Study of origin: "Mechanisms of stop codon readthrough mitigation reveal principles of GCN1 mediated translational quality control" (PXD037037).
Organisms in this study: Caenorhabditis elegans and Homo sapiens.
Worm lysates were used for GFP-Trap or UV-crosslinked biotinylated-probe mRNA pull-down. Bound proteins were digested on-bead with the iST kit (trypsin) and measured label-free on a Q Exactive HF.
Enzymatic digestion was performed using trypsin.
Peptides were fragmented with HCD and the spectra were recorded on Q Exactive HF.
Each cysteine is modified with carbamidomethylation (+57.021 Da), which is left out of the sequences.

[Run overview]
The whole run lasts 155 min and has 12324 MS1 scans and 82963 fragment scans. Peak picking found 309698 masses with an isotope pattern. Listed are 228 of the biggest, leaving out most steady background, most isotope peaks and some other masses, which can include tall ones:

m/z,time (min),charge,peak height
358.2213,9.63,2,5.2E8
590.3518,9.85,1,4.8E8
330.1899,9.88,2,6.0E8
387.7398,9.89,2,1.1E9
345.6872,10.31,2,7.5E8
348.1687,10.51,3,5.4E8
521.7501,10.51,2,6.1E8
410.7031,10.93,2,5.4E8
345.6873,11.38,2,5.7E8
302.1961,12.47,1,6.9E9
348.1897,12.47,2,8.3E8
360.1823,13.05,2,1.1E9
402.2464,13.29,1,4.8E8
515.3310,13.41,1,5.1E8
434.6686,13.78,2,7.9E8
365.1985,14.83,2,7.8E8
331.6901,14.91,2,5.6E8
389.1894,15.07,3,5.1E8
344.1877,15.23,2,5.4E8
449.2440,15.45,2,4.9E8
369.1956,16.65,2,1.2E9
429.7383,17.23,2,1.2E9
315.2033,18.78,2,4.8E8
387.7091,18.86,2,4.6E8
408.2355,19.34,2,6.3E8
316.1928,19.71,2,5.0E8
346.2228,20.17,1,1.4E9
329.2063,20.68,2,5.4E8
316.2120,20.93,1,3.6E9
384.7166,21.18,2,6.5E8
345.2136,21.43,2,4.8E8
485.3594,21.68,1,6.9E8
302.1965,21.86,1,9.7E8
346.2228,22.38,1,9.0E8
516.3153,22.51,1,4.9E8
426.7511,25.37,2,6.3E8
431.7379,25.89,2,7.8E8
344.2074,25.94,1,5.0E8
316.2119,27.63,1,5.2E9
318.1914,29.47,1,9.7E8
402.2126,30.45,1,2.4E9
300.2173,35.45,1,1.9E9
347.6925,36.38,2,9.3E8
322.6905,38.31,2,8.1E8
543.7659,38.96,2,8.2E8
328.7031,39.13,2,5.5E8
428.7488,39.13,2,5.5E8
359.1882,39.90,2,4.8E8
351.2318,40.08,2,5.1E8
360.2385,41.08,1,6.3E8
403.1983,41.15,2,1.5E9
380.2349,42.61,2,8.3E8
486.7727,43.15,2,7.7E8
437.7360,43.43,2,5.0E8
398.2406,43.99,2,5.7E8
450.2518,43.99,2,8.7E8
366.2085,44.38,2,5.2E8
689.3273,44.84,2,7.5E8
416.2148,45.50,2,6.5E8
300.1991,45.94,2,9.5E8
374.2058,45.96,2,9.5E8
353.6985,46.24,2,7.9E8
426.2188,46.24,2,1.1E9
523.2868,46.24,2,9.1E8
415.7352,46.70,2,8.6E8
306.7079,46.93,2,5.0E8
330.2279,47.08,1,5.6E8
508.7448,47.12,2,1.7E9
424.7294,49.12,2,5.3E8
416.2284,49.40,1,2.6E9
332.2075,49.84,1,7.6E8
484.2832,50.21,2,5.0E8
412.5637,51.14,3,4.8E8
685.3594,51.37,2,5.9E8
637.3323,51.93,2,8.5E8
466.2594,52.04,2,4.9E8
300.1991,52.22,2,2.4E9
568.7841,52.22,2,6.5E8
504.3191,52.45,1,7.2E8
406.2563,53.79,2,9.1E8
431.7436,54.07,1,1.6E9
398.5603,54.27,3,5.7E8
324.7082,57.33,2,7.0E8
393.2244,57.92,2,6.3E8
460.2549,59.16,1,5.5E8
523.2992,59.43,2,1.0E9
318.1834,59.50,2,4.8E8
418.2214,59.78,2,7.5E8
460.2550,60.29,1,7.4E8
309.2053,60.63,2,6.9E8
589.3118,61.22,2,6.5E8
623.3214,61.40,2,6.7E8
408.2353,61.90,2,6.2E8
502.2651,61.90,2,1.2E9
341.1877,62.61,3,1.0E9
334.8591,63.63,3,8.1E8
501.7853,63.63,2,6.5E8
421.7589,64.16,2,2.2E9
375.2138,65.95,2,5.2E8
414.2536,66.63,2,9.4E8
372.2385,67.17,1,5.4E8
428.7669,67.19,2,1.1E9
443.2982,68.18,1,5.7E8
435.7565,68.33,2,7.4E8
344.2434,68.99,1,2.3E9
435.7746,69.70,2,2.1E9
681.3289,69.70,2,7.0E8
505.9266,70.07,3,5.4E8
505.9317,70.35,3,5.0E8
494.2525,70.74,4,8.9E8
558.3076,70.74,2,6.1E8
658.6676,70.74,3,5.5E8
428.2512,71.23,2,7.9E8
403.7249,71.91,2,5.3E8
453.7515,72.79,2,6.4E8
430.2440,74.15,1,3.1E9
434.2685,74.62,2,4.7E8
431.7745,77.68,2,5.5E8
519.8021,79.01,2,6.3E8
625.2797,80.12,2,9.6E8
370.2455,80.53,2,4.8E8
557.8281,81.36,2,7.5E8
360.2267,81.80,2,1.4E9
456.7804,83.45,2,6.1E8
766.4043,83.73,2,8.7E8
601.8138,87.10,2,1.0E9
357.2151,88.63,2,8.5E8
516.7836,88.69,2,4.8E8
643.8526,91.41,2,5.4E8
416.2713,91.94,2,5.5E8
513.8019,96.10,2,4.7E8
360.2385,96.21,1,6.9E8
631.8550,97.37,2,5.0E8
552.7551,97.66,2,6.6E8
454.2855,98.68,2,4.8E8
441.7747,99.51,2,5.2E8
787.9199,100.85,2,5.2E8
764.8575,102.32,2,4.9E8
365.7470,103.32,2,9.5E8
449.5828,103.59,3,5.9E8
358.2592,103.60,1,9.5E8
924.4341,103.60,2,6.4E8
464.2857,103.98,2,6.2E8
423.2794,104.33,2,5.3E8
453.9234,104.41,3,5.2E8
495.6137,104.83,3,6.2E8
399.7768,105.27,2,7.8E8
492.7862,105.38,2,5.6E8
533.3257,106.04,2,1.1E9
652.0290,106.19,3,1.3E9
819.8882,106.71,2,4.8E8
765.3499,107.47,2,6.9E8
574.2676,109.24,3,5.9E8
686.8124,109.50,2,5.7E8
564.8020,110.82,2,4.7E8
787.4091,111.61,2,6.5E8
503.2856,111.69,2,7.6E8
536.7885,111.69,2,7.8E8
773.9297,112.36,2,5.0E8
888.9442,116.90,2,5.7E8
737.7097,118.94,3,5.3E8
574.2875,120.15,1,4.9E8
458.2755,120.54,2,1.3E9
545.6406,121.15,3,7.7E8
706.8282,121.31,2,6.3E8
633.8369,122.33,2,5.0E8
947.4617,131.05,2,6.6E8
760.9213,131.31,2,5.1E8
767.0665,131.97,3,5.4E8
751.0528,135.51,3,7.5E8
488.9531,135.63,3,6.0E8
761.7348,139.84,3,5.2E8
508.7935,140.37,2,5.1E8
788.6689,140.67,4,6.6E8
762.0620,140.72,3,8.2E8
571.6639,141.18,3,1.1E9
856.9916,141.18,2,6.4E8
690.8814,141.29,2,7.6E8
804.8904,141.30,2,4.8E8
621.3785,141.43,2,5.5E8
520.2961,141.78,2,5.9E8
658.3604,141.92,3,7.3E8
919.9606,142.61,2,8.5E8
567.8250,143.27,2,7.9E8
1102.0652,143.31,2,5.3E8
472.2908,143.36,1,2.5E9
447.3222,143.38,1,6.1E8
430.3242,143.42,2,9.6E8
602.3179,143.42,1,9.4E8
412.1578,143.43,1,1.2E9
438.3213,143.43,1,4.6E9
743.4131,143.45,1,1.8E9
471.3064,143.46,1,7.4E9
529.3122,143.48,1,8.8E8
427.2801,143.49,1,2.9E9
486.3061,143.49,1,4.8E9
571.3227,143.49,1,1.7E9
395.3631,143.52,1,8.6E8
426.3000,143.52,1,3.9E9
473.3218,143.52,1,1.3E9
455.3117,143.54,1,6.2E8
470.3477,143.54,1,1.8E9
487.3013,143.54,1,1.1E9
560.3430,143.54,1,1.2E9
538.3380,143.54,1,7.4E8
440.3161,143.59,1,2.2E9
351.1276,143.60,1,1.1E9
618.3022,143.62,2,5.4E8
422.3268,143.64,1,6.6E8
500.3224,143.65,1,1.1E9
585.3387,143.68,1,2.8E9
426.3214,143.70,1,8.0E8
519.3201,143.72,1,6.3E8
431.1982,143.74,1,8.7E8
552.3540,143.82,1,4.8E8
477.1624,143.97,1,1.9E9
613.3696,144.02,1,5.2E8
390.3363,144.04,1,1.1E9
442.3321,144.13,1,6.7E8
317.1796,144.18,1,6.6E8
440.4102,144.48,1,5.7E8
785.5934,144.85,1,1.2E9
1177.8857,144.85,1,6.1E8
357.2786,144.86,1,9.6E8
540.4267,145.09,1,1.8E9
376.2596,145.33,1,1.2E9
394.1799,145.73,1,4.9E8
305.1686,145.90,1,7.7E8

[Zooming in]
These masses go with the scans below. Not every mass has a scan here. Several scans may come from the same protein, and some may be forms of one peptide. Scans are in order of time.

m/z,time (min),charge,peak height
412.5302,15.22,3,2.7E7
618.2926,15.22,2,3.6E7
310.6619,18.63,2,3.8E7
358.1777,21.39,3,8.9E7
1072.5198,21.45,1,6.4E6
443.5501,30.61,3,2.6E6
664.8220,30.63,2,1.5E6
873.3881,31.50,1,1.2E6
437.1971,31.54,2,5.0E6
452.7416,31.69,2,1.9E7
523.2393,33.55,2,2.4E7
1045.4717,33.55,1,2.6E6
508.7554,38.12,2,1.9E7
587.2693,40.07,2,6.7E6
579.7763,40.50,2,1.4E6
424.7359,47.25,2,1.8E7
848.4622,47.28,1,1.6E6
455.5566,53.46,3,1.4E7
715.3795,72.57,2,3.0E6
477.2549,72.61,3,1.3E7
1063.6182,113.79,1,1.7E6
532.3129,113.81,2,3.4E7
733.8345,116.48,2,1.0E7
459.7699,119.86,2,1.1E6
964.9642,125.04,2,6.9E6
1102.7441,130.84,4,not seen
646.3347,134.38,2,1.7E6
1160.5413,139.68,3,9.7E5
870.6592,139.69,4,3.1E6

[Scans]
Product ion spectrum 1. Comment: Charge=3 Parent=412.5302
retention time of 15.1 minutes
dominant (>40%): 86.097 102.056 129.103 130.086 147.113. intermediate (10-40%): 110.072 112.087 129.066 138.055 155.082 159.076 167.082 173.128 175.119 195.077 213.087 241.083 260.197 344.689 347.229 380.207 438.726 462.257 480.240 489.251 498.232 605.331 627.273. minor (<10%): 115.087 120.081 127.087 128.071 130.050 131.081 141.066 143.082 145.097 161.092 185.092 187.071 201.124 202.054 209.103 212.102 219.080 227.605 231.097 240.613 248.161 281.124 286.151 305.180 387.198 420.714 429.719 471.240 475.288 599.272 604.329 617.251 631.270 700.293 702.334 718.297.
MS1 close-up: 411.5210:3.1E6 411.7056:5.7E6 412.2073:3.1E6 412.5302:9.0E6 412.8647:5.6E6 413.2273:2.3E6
Ions assigned: 86.10 immonium L/I, 102.06 a1, 112.09 immonium R-NH3, 129.10 y1-H2O, 130.09 y1-NH3, 147.11 y1, 173.13 int. SI-CO, 201.12 int. SI, 231.10 a2, 241.08 b2-H2O, 260.20 y2, 286.15 int. RE, 347.23 y3, 387.20 int. ETR, 429.72 y7-H2O²⁺, 438.73 y7²⁺, 462.26 y4, 480.24 y8-H2O²⁺, 489.25 y8²⁺, 498.23 b4-H2O, 627.27 b5-H2O, 702.33 y6-H2O
Candidates: {"EETREEDSIK": "99%"}

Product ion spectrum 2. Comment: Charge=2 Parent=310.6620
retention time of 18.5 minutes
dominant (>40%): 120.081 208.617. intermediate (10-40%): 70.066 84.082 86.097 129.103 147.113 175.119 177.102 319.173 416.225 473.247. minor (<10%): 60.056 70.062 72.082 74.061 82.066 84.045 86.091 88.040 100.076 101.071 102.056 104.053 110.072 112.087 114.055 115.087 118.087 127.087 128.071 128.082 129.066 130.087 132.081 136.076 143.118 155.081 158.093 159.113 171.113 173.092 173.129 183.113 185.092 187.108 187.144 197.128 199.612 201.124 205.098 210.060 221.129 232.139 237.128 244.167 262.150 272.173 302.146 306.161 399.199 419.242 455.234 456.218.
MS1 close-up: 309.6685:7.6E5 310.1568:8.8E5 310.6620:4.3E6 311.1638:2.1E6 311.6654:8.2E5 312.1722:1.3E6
Ions assigned: -
Candidates: not identified

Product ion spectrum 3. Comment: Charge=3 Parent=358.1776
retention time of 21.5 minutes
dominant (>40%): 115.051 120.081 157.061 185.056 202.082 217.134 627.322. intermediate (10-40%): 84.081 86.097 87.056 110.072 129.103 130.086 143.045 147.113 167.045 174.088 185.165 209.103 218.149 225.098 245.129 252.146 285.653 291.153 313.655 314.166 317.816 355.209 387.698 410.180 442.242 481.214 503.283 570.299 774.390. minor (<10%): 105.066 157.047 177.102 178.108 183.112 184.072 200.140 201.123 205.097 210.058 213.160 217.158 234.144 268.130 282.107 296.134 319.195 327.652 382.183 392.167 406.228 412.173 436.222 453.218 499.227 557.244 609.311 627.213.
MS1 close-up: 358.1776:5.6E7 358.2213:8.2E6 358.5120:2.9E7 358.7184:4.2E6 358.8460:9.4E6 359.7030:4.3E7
Ions assigned: 84.08 immonium K-NH3, 87.06 immonium N, 110.07 immonium H, 115.05 int. GG, 120.08 immonium F, 129.10 y1-H2O, 130.09 y1-NH3, 147.11 y1, 174.09 a2, 177.10 int. FG-CO, 178.11 y3²⁺, 184.07 b2-H2O, 185.06 b2-NH3, 200.14 y2-H2O, 201.12 y2-NH3, 202.08 b2, 205.10 int. FG, 209.10 int. HA, 217.13 int. PF-CO, 218.15 y2, 225.10 int. SH, 245.13 int. PF, 282.11 b3-NH3, 285.65 y6²⁺, 291.15 y9³⁺, 296.13 int. ASH, 314.17 y7²⁺, 355.21 y3, 387.70 y8²⁺, 436.22 y9²⁺, 442.24 y4, 570.30 y6, 609.31 y7-H2O, 627.32 y7, 774.39 y8
Candidates: {"SNPFGGASHAK": "99%"}

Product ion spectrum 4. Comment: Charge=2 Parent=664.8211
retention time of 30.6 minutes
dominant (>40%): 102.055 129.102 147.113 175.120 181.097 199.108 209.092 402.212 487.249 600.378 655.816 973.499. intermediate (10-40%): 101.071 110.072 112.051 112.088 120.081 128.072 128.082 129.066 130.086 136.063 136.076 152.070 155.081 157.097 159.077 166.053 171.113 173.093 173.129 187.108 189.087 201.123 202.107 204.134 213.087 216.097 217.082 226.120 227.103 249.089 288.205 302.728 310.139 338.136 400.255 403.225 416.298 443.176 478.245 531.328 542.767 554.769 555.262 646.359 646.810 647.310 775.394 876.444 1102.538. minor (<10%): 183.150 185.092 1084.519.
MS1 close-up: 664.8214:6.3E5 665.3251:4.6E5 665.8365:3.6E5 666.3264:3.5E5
Ions assigned: 102.06 a1, 112.09 immonium R-NH3, 129.10 y1-H2O, 130.09 y1-NH3, 147.11 y1, 199.11 a2, 209.09 b2-H2O, 227.10 b2, 338.14 b3-H2O, 416.30 y3, 443.18 int. PTED, 478.25 y8-H2O²⁺, 487.25 y8²⁺, 531.33 y4, 542.77 y9-H2O²⁺, 655.82 precursor-H2O²⁺, 775.39 y6, 876.44 y7, 973.50 y8, 1084.52 y9-H2O, 1102.54 y9
Candidates: {"EPEPTEDDRIK": "99%"}

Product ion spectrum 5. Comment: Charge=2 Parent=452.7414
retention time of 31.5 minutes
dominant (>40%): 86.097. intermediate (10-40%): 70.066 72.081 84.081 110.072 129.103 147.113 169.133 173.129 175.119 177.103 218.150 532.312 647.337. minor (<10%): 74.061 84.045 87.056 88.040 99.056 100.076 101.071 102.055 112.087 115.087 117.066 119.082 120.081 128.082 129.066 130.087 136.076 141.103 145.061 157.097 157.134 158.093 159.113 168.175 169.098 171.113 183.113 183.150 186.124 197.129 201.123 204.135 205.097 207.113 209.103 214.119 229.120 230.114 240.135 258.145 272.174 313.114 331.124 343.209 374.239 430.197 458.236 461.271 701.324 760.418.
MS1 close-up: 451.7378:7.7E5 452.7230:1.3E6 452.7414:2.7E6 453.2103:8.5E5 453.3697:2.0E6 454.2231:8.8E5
Ions assigned: -
Candidates: unknown

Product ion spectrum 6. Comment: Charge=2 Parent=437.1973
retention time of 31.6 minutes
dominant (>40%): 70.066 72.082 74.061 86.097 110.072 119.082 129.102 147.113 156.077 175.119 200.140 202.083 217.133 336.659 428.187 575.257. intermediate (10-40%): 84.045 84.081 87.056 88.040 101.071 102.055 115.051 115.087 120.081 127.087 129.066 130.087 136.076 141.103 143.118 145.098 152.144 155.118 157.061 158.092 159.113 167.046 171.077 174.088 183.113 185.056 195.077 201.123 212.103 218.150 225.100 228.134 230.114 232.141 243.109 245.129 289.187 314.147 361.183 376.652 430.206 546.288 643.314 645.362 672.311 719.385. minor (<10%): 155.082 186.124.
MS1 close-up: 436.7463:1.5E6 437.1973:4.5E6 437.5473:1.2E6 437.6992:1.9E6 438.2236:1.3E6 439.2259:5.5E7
Relative to scan 3, this peptide measures about 199.13 Da lighter. Recurring here: that scan's b2. Shifted by that mass, divided by the ion's charge: that scan's y3 to 156.08 (y1 here), y4 to 243.11 (y2 here), y7 to 428.19 (y5 here), y8 to 575.26 (y6 here), y9²⁺ to 336.66 (y7²⁺ here).
Ions assigned: 70.07 immonium P, 87.06 immonium N, 110.07 immonium H, 120.08 immonium F, 156.08 y1, 174.09 a2, 185.06 b2-NH3, 202.08 b2, 225.10 y2-H2O, 243.11 y2, 314.15 y3, 336.66 y7²⁺, 428.19 y5, 430.21 int. PFGGA, 575.26 y6, 672.31 y7
Candidates: {"SNPFGGASH": "99%"}

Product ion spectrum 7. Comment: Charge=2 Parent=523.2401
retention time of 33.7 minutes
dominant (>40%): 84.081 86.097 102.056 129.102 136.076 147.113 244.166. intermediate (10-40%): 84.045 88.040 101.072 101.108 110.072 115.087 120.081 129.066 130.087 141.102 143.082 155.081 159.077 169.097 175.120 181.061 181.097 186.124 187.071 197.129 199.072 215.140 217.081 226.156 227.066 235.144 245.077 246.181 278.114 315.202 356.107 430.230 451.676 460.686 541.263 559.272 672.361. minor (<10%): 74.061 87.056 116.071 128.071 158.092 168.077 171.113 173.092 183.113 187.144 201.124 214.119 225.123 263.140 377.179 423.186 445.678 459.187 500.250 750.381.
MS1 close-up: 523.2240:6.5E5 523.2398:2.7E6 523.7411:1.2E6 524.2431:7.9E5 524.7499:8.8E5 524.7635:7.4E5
Ions assigned: 84.05 immonium E-H2O, 84.08 immonium K-NH3, 86.10 immonium L/I, 88.04 immonium D, 101.11 immonium K, 102.06 a1, 129.10 y1-H2O, 130.09 y1-NH3, 147.11 y1, 217.08 a2, 226.16 y2-H2O, 227.07 b2-H2O, 244.17 y2, 245.08 b2, 315.20 y3, 356.11 b3-H2O, 430.23 y4, 541.26 y5-H2O, 559.27 y5, 672.36 y6
Candidates: {"EDEIEDAPK": "99%"}

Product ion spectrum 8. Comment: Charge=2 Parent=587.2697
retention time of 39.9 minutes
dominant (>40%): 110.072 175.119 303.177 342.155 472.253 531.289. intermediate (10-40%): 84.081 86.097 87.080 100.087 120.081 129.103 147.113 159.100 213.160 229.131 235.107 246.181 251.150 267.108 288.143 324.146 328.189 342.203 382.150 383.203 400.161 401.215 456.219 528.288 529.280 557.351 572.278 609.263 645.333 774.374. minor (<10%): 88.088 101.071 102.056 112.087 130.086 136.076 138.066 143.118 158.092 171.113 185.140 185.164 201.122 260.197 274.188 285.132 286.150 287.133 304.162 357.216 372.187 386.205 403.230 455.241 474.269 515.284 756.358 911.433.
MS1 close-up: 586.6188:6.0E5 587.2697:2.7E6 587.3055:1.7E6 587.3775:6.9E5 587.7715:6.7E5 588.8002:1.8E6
Ions assigned: 86.10 immonium L/I, 101.07 immonium Q, 102.06 immonium E, 110.07 immonium H, 112.09 immonium R-NH3, 120.08 immonium F, 158.09 y1-NH3, 175.12 y1, 235.11 a2, 267.11 int. HE, 285.13 int. FH, 286.15 y2-NH3, 303.18 y2, 382.15 b3-H2O, 400.16 b3, 456.22 y7²⁺, 531.29 y4, 645.33 y5, 756.36 y6-H2O, 774.37 y6, 911.43 y7
Candidates: {"DFHENLDQR": "99%"}

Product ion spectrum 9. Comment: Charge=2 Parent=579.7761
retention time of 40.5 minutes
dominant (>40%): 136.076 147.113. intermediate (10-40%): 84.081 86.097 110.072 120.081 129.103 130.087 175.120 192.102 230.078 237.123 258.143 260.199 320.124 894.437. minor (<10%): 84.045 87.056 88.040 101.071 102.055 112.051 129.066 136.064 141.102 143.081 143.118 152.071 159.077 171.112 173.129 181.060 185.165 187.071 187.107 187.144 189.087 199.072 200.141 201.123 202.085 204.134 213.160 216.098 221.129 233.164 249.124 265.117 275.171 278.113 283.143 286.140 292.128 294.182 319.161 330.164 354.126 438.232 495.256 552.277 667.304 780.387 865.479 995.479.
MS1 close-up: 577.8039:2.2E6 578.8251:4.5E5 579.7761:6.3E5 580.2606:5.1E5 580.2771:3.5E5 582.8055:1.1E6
Ions assigned: 84.05 immonium Q-NH3, 84.08 immonium K-NH3, 86.10 immonium L/I, 87.06 immonium N, 88.04 immonium D, 101.07 immonium Q, 129.10 y1-H2O, 130.09 y1-NH3, 136.08 immonium Y, 147.11 y1, 237.12 a2, 258.14 y2-NH3, 265.12 b2, 275.17 y2, 438.23 y3, 552.28 y4, 667.30 y5, 780.39 y6, 894.44 y7, 995.48 y8
Candidates: {"YTNLDNYQK": "99%"}

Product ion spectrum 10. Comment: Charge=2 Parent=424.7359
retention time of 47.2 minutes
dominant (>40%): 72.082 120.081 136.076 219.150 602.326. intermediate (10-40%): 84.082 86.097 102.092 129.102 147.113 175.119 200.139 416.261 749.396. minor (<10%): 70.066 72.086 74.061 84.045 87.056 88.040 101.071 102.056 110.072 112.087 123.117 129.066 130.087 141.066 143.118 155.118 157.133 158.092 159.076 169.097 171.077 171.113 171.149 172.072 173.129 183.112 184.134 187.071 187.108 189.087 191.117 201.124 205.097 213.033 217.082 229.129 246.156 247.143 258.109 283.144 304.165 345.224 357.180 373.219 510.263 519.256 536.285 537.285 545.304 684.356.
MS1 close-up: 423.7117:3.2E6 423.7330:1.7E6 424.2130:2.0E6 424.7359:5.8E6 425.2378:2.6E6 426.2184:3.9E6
Ions assigned: 72.08 immonium V, 84.05 immonium E-H2O, 102.06 immonium E, 112.09 immonium R-NH3, 120.08 immonium F, 143.12 int. AV-CO, 158.09 y1-NH3, 159.08 int. GE-CO, 171.11 int. AV, 175.12 y1, 187.07 int. GE, 205.10 int. FG, 219.15 a2, 246.16 y2, 247.14 b2, 258.11 int. GEA, 304.17 b3, 345.22 y3, 357.18 int. GEAV, 416.26 y4, 545.30 y5, 602.33 y6, 749.40 y7
Candidates: {"VFGEAVAR": "99%"}

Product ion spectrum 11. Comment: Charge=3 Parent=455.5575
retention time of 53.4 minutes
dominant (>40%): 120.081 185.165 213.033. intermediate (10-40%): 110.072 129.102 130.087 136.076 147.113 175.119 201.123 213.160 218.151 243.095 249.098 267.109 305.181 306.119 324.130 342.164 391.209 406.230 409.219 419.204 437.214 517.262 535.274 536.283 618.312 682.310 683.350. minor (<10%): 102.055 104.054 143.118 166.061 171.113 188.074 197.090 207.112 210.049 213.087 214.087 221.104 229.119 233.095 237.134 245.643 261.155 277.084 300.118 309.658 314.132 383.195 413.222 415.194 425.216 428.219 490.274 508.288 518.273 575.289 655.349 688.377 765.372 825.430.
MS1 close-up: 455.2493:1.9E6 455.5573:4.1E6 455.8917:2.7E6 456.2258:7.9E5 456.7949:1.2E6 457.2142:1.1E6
Ions assigned: 102.06 a1, 104.05 immonium M, 110.07 immonium H, 120.08 immonium F, 129.10 y1-H2O, 130.09 y1-NH3, 143.12 int. GL-CO, 147.11 y1, 171.11 int. GL, 185.17 int. LV-CO, 201.12 y2-NH3, 213.16 int. LV, 218.15 y2, 249.10 b2-H2O, 267.11 b2, 277.08 int. M[+15.9949]E, 305.18 y3, 306.12 b3-H2O, 324.13 b3, 383.20 y7-CH4SO²⁺, 406.23 y4, 409.22 a4, 415.19 y7²⁺, 419.20 b4-H2O, 437.21 b4, 508.29 a5, 517.26 y5-H2O, 518.27 b5-H2O, 535.27 y5, 536.28 b5, 618.31 y11²⁺, 682.31 y6, 683.35 b6
Candidates: {"EHGLVFM[+15.9949]ETSAK": "99%"}

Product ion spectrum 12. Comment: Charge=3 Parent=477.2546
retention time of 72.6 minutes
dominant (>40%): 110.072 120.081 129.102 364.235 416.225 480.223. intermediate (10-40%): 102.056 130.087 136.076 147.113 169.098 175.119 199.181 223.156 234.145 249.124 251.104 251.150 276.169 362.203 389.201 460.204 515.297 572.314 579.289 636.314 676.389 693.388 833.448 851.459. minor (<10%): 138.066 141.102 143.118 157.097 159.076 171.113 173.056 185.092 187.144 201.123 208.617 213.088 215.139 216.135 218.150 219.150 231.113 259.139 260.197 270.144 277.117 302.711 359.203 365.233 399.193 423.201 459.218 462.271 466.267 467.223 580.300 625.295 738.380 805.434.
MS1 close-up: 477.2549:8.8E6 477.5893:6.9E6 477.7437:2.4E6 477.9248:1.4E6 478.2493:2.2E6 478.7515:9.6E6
Ions assigned: 110.07 immonium H, 175.12 y1, 199.18 a2, 259.14 y2-NH3, 276.17 y2, 359.20 y3-CH4SO, 364.24 b3, 416.23 y4-CH4SO, 423.20 y3, 467.22 int. HITD, 480.22 y4, 515.30 y5-CH4SO, 572.31 y6-CH4SO, 579.29 y5, 636.31 y6, 693.39 b6, 833.45 b8-H2O, 851.46 b8
Candidates: {"LLHITDTGVGM[+15.9949]TR": "99%"}

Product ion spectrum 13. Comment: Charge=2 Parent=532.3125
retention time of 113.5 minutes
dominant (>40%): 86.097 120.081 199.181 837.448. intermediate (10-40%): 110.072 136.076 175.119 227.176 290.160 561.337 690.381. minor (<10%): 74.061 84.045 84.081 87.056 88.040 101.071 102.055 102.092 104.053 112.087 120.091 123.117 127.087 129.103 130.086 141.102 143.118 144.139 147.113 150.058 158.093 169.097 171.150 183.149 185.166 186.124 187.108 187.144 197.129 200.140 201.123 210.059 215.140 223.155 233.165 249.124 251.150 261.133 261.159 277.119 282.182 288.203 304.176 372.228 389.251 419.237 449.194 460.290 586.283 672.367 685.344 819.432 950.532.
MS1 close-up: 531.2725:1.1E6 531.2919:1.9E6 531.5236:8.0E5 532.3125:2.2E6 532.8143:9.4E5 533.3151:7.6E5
Ions assigned: 74.06 immonium T, 84.05 immonium E-H2O, 86.10 immonium L/I, 102.06 immonium E, 112.09 immonium R-NH3, 120.08 immonium F, 158.09 y1-NH3, 175.12 y1, 187.14 int. TL-CO, 197.13 int. TL-H2O, 199.18 a2, 215.14 int. TL, 227.18 b2, 233.17 int. LF-CO, 249.12 int. FE-CO, 261.16 int. LF, 277.12 int. FE, 288.20 y2, 372.23 y3-NH3, 389.25 y3, 460.29 y4, 561.34 y5, 672.37 y6-H2O, 690.38 y6, 819.43 y7-H2O, 837.45 y7, 950.53 y8
Candidates: {"LLFETATLR": "99%"}

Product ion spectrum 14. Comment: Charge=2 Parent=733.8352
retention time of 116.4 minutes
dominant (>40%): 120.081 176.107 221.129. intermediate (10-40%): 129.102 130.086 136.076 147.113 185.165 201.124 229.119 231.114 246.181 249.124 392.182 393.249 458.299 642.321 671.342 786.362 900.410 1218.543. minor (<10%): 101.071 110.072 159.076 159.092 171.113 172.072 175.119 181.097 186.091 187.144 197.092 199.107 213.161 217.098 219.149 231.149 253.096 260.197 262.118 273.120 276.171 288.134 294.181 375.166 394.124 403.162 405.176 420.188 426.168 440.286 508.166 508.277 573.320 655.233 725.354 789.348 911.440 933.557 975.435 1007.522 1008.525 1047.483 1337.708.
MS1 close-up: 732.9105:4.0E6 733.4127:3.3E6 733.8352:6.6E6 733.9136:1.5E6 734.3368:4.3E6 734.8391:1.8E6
Ions assigned: 120.08 immonium F, 129.10 y1-H2O, 130.09 y1-NH3, 136.08 immonium Y, 147.11 y1, 159.08 int. TG, 172.07 int. GN, 221.13 a2, 231.11 b2-H2O, 246.18 y2, 249.12 b2, 262.12 int. NF, 273.12 int. TGN, 288.13 b3-H2O, 393.25 y3, 394.12 int. DYD, 403.16 b4-NH3, 420.19 b4, 426.17 int. YDF, 508.17 int. NDYD, 508.28 y4, 671.34 y5, 786.36 y6, 900.41 y7, 1047.48 y8, 1218.54 y10
Candidates: {"FTGNFNDYDFVK": "99%"}

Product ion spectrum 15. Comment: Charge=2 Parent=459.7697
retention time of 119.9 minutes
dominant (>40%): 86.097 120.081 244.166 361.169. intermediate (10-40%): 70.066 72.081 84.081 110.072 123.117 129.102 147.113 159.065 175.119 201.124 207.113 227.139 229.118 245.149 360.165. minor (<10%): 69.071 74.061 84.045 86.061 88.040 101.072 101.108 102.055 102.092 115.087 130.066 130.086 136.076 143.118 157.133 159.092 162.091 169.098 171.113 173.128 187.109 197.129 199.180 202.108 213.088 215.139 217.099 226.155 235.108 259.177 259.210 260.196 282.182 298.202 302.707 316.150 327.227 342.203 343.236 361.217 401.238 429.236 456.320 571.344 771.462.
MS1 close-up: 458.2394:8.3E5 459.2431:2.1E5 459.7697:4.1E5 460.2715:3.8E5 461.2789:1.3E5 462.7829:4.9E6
Ions assigned: 70.07 immonium P, 72.08 immonium V, 84.08 immonium K-NH3, 86.10 immonium L/I, 88.04 immonium D, 101.11 immonium K, 120.08 immonium F, 129.10 y1-H2O, 130.09 y1-NH3, 147.11 y1, 173.13 int. SI-CO, 197.13 int. VP, 201.12 int. SI, 207.11 a2, 217.10 b2-H2O, 226.16 y2-H2O, 227.14 y2-NH3, 229.12 int. ID, 235.11 b2, 244.17 y2, 316.15 int. SID, 342.20 int. IDL, 343.24 y3, 429.24 int. SIDL, 456.32 y4, 571.34 y5, 771.46 y7
Candidates: {"FSIDLVPK": "95%"}

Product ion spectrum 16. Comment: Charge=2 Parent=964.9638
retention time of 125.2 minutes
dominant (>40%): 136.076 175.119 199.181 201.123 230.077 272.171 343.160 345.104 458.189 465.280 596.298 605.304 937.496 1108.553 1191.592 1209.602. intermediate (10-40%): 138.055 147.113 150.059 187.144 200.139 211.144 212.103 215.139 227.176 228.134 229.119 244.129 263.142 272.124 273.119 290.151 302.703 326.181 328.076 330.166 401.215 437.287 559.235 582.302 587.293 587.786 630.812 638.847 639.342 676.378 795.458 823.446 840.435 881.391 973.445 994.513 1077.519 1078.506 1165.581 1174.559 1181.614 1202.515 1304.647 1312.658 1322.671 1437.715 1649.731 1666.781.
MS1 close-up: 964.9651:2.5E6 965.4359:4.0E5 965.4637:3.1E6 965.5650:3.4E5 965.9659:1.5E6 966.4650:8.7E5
Ions assigned: -
Candidates: unknown

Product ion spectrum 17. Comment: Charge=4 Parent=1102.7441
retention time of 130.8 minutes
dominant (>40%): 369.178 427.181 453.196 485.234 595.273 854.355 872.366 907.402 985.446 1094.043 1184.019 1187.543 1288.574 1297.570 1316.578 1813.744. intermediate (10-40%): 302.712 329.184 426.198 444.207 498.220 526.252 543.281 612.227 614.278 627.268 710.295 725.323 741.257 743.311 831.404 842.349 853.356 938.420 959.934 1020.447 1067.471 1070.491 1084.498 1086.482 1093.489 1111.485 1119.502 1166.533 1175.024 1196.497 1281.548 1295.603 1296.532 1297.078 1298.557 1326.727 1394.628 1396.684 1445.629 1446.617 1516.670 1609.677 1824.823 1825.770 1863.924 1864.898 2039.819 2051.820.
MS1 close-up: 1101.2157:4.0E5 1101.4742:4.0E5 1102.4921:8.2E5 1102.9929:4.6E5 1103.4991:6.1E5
Ions assigned: 329.18 b3, 369.18 int. PEAA, 426.20 b4-H2O, 427.18 b4-NH3, 444.21 b4, 453.20 int. EPEP, 485.23 y4, 498.22 int. PEAAE, 526.25 b5-NH3, 543.28 b5, 595.27 int. PEPEAA, 614.28 y5, 725.32 y6-H2O, 743.31 y6, 854.36 y7-H2O, 872.37 y7, 907.40 y16²⁺, 985.45 y8, 1020.45 y18²⁺, 1086.48 y9, 1111.49 y20-H2O²⁺, 1119.50 b20²⁺, 1175.02 b21-H2O²⁺, 1184.02 b21²⁺, 1187.54 y10, 1288.57 y34³⁺, 1297.08 b23²⁺, 1297.57 b23²⁺+i, 1298.56 y11-H2O, 1316.58 y11, 1445.63 y12, 1516.67 y13, 1609.68 y28-NH3²⁺, 1824.82 y32²⁺
Candidates: {"QSLDVSQDAQVETEQHIEEAEPEPEAAEETTIEEEHSEL via the M+2 peak": "85%", "none of these": "15%"}

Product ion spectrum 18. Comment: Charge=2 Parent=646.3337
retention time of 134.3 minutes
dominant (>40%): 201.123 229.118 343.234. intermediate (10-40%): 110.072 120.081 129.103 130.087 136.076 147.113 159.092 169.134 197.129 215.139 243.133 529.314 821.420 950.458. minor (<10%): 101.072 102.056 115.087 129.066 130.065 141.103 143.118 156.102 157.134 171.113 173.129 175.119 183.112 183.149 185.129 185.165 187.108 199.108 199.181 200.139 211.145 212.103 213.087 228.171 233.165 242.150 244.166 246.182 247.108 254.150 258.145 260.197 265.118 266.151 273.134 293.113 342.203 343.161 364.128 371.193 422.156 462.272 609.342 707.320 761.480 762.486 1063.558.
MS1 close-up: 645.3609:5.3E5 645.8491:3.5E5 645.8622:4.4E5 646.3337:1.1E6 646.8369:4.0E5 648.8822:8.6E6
Ions assigned: 102.06 immonium E, 129.10 y1-H2O, 130.09 y1-NH3, 136.08 immonium Y, 147.11 y1, 159.09 immonium W, 169.13 int. PV-CO, 197.13 int. PV, 201.12 a2, 215.14 int. IE-CO, 228.17 y2-H2O, 229.12 b2, 243.13 int. IE, 246.18 y2, 265.12 int. EY-CO, 293.11 int. EY, 342.20 b3, 343.23 y3, 422.16 int. EYE, 529.31 y4, 821.42 y6, 950.46 y7
Candidates: {"DIIEYEWPVK": "99%"}

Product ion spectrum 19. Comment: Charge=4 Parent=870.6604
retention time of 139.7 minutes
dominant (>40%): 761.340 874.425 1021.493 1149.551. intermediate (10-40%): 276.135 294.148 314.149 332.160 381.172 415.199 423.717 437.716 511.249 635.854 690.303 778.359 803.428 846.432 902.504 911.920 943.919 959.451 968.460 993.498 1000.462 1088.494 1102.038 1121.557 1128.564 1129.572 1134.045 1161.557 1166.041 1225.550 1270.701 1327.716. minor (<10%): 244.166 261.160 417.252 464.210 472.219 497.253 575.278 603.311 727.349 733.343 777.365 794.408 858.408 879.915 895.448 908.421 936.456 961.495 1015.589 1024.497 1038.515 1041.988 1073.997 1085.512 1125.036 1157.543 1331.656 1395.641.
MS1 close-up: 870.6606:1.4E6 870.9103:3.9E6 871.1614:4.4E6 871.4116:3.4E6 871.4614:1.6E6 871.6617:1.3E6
Ions assigned: 261.16 int. LF, 276.14 int. FQ, 294.15 y2, 314.15 int. PSF-H2O, 332.16 int. PSF, 381.17 b6²⁺, 437.72 b7²⁺, 464.21 b3, 511.25 b8²⁺, 575.28 b9²⁺, 690.30 b5, 733.34 a6, 761.34 b6, 777.37 y14²⁺, 794.41 y7-CH4SO, 846.43 a7, 858.41 y7, 874.43 b7, 895.45 y8-CH4SO, 911.92 y17-CH4SO²⁺, 943.92 y17²⁺, 959.45 y8, 968.46 y18-CH4SO²⁺, 993.50 a8, 1000.46 y18²⁺, 1021.49 b8, 1024.50 y9-CH4SO, 1041.99 y19-CH4SO²⁺, 1074.00 y19²⁺, 1088.49 y9, 1121.56 a9, 1149.55 b9, 1161.56 y10-CH4SO, 1166.04 y21²⁺, 1225.55 y10, 1331.66 y12-CH4SO, 1395.64 y12
Candidates: {"FRCPEALFQPSFLGM[+15.9949]ESAGIHETSYNSIM[+15.9949]K": "99%"}

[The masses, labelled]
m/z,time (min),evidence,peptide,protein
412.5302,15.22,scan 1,EETREEDSIK,enpl-1
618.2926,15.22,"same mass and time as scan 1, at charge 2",EETREEDSIK,enpl-1
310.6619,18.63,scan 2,no label,-
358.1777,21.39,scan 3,SNPFGGASHAK,rps-23
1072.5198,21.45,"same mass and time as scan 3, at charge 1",SNPFGGASHAK,rps-23
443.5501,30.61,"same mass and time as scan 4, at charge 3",EPEPTEDDRIK,ascc-1
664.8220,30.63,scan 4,EPEPTEDDRIK,ascc-1
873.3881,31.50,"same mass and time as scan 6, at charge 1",SNPFGGASH,rps-23
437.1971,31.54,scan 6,SNPFGGASH,rps-23
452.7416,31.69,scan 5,no label,-
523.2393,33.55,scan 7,EDEIEDAPK,enpl-1
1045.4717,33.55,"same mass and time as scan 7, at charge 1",EDEIEDAPK,enpl-1
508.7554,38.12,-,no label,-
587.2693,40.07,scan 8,DFHENLDQR,erp-44.2
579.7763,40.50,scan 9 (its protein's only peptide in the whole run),YTNLDNYQK,lgc-32 (rests on one peptide)
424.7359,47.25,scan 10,VFGEAVAR,erp-44.2
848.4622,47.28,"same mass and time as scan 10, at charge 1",VFGEAVAR,erp-44.2
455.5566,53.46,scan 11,EHGLVFM[+15.9949]ETSAK,unc-108
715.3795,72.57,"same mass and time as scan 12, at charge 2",LLHITDTGVGM[+15.9949]TR,enpl-1
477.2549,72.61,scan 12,LLHITDTGVGM[+15.9949]TR,enpl-1
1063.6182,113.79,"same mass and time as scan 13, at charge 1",LLFETATLR,enpl-1
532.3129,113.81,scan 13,LLFETATLR,enpl-1
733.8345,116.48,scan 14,FTGNFNDYDFVK,erp-44.2
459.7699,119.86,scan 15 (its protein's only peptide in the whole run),FSIDLVPK,rep-1 (rests on one peptide)
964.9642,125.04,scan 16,no label,-
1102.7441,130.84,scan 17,QSLDVSQDAQVETEQHIEEAEPEPEAAEETTIEEEHSEL via the M+2 peak,enpl-1
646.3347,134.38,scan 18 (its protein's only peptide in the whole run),DIIEYEWPVK,phf-10 (rests on one peptide)
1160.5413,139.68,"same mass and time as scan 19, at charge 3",FRCPEALFQPSFLGM[+15.9949]ESAGIHETSYNSIM[+15.9949]K,act-4 (or a close relative)
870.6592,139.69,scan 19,FRCPEALFQPSFLGM[+15.9949]ESAGIHETSYNSIM[+15.9949]K,act-4 (or a close relative)

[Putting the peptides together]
- Scans 1, 7, 12, 13 and 17: 5 peptides of Endoplasmin homolog (enpl-1, Q22235). These scans cover residues 24-32, 36-45, 132-144, 693-701 and 722-760 of its 760 residues.
- Scans 3 and 6: 2 peptides of Small ribosomal subunit protein uS12 (rps-23, Q19877). These scans cover residues 38-48 of its 143 residues.
- Scans 8, 10 and 14: 3 peptides of Endoplasmic reticulum resident protein 44.2 (erp-44.2, Q17688). These scans cover residues 215-226, 270-277 and 351-359 of its 413 residues.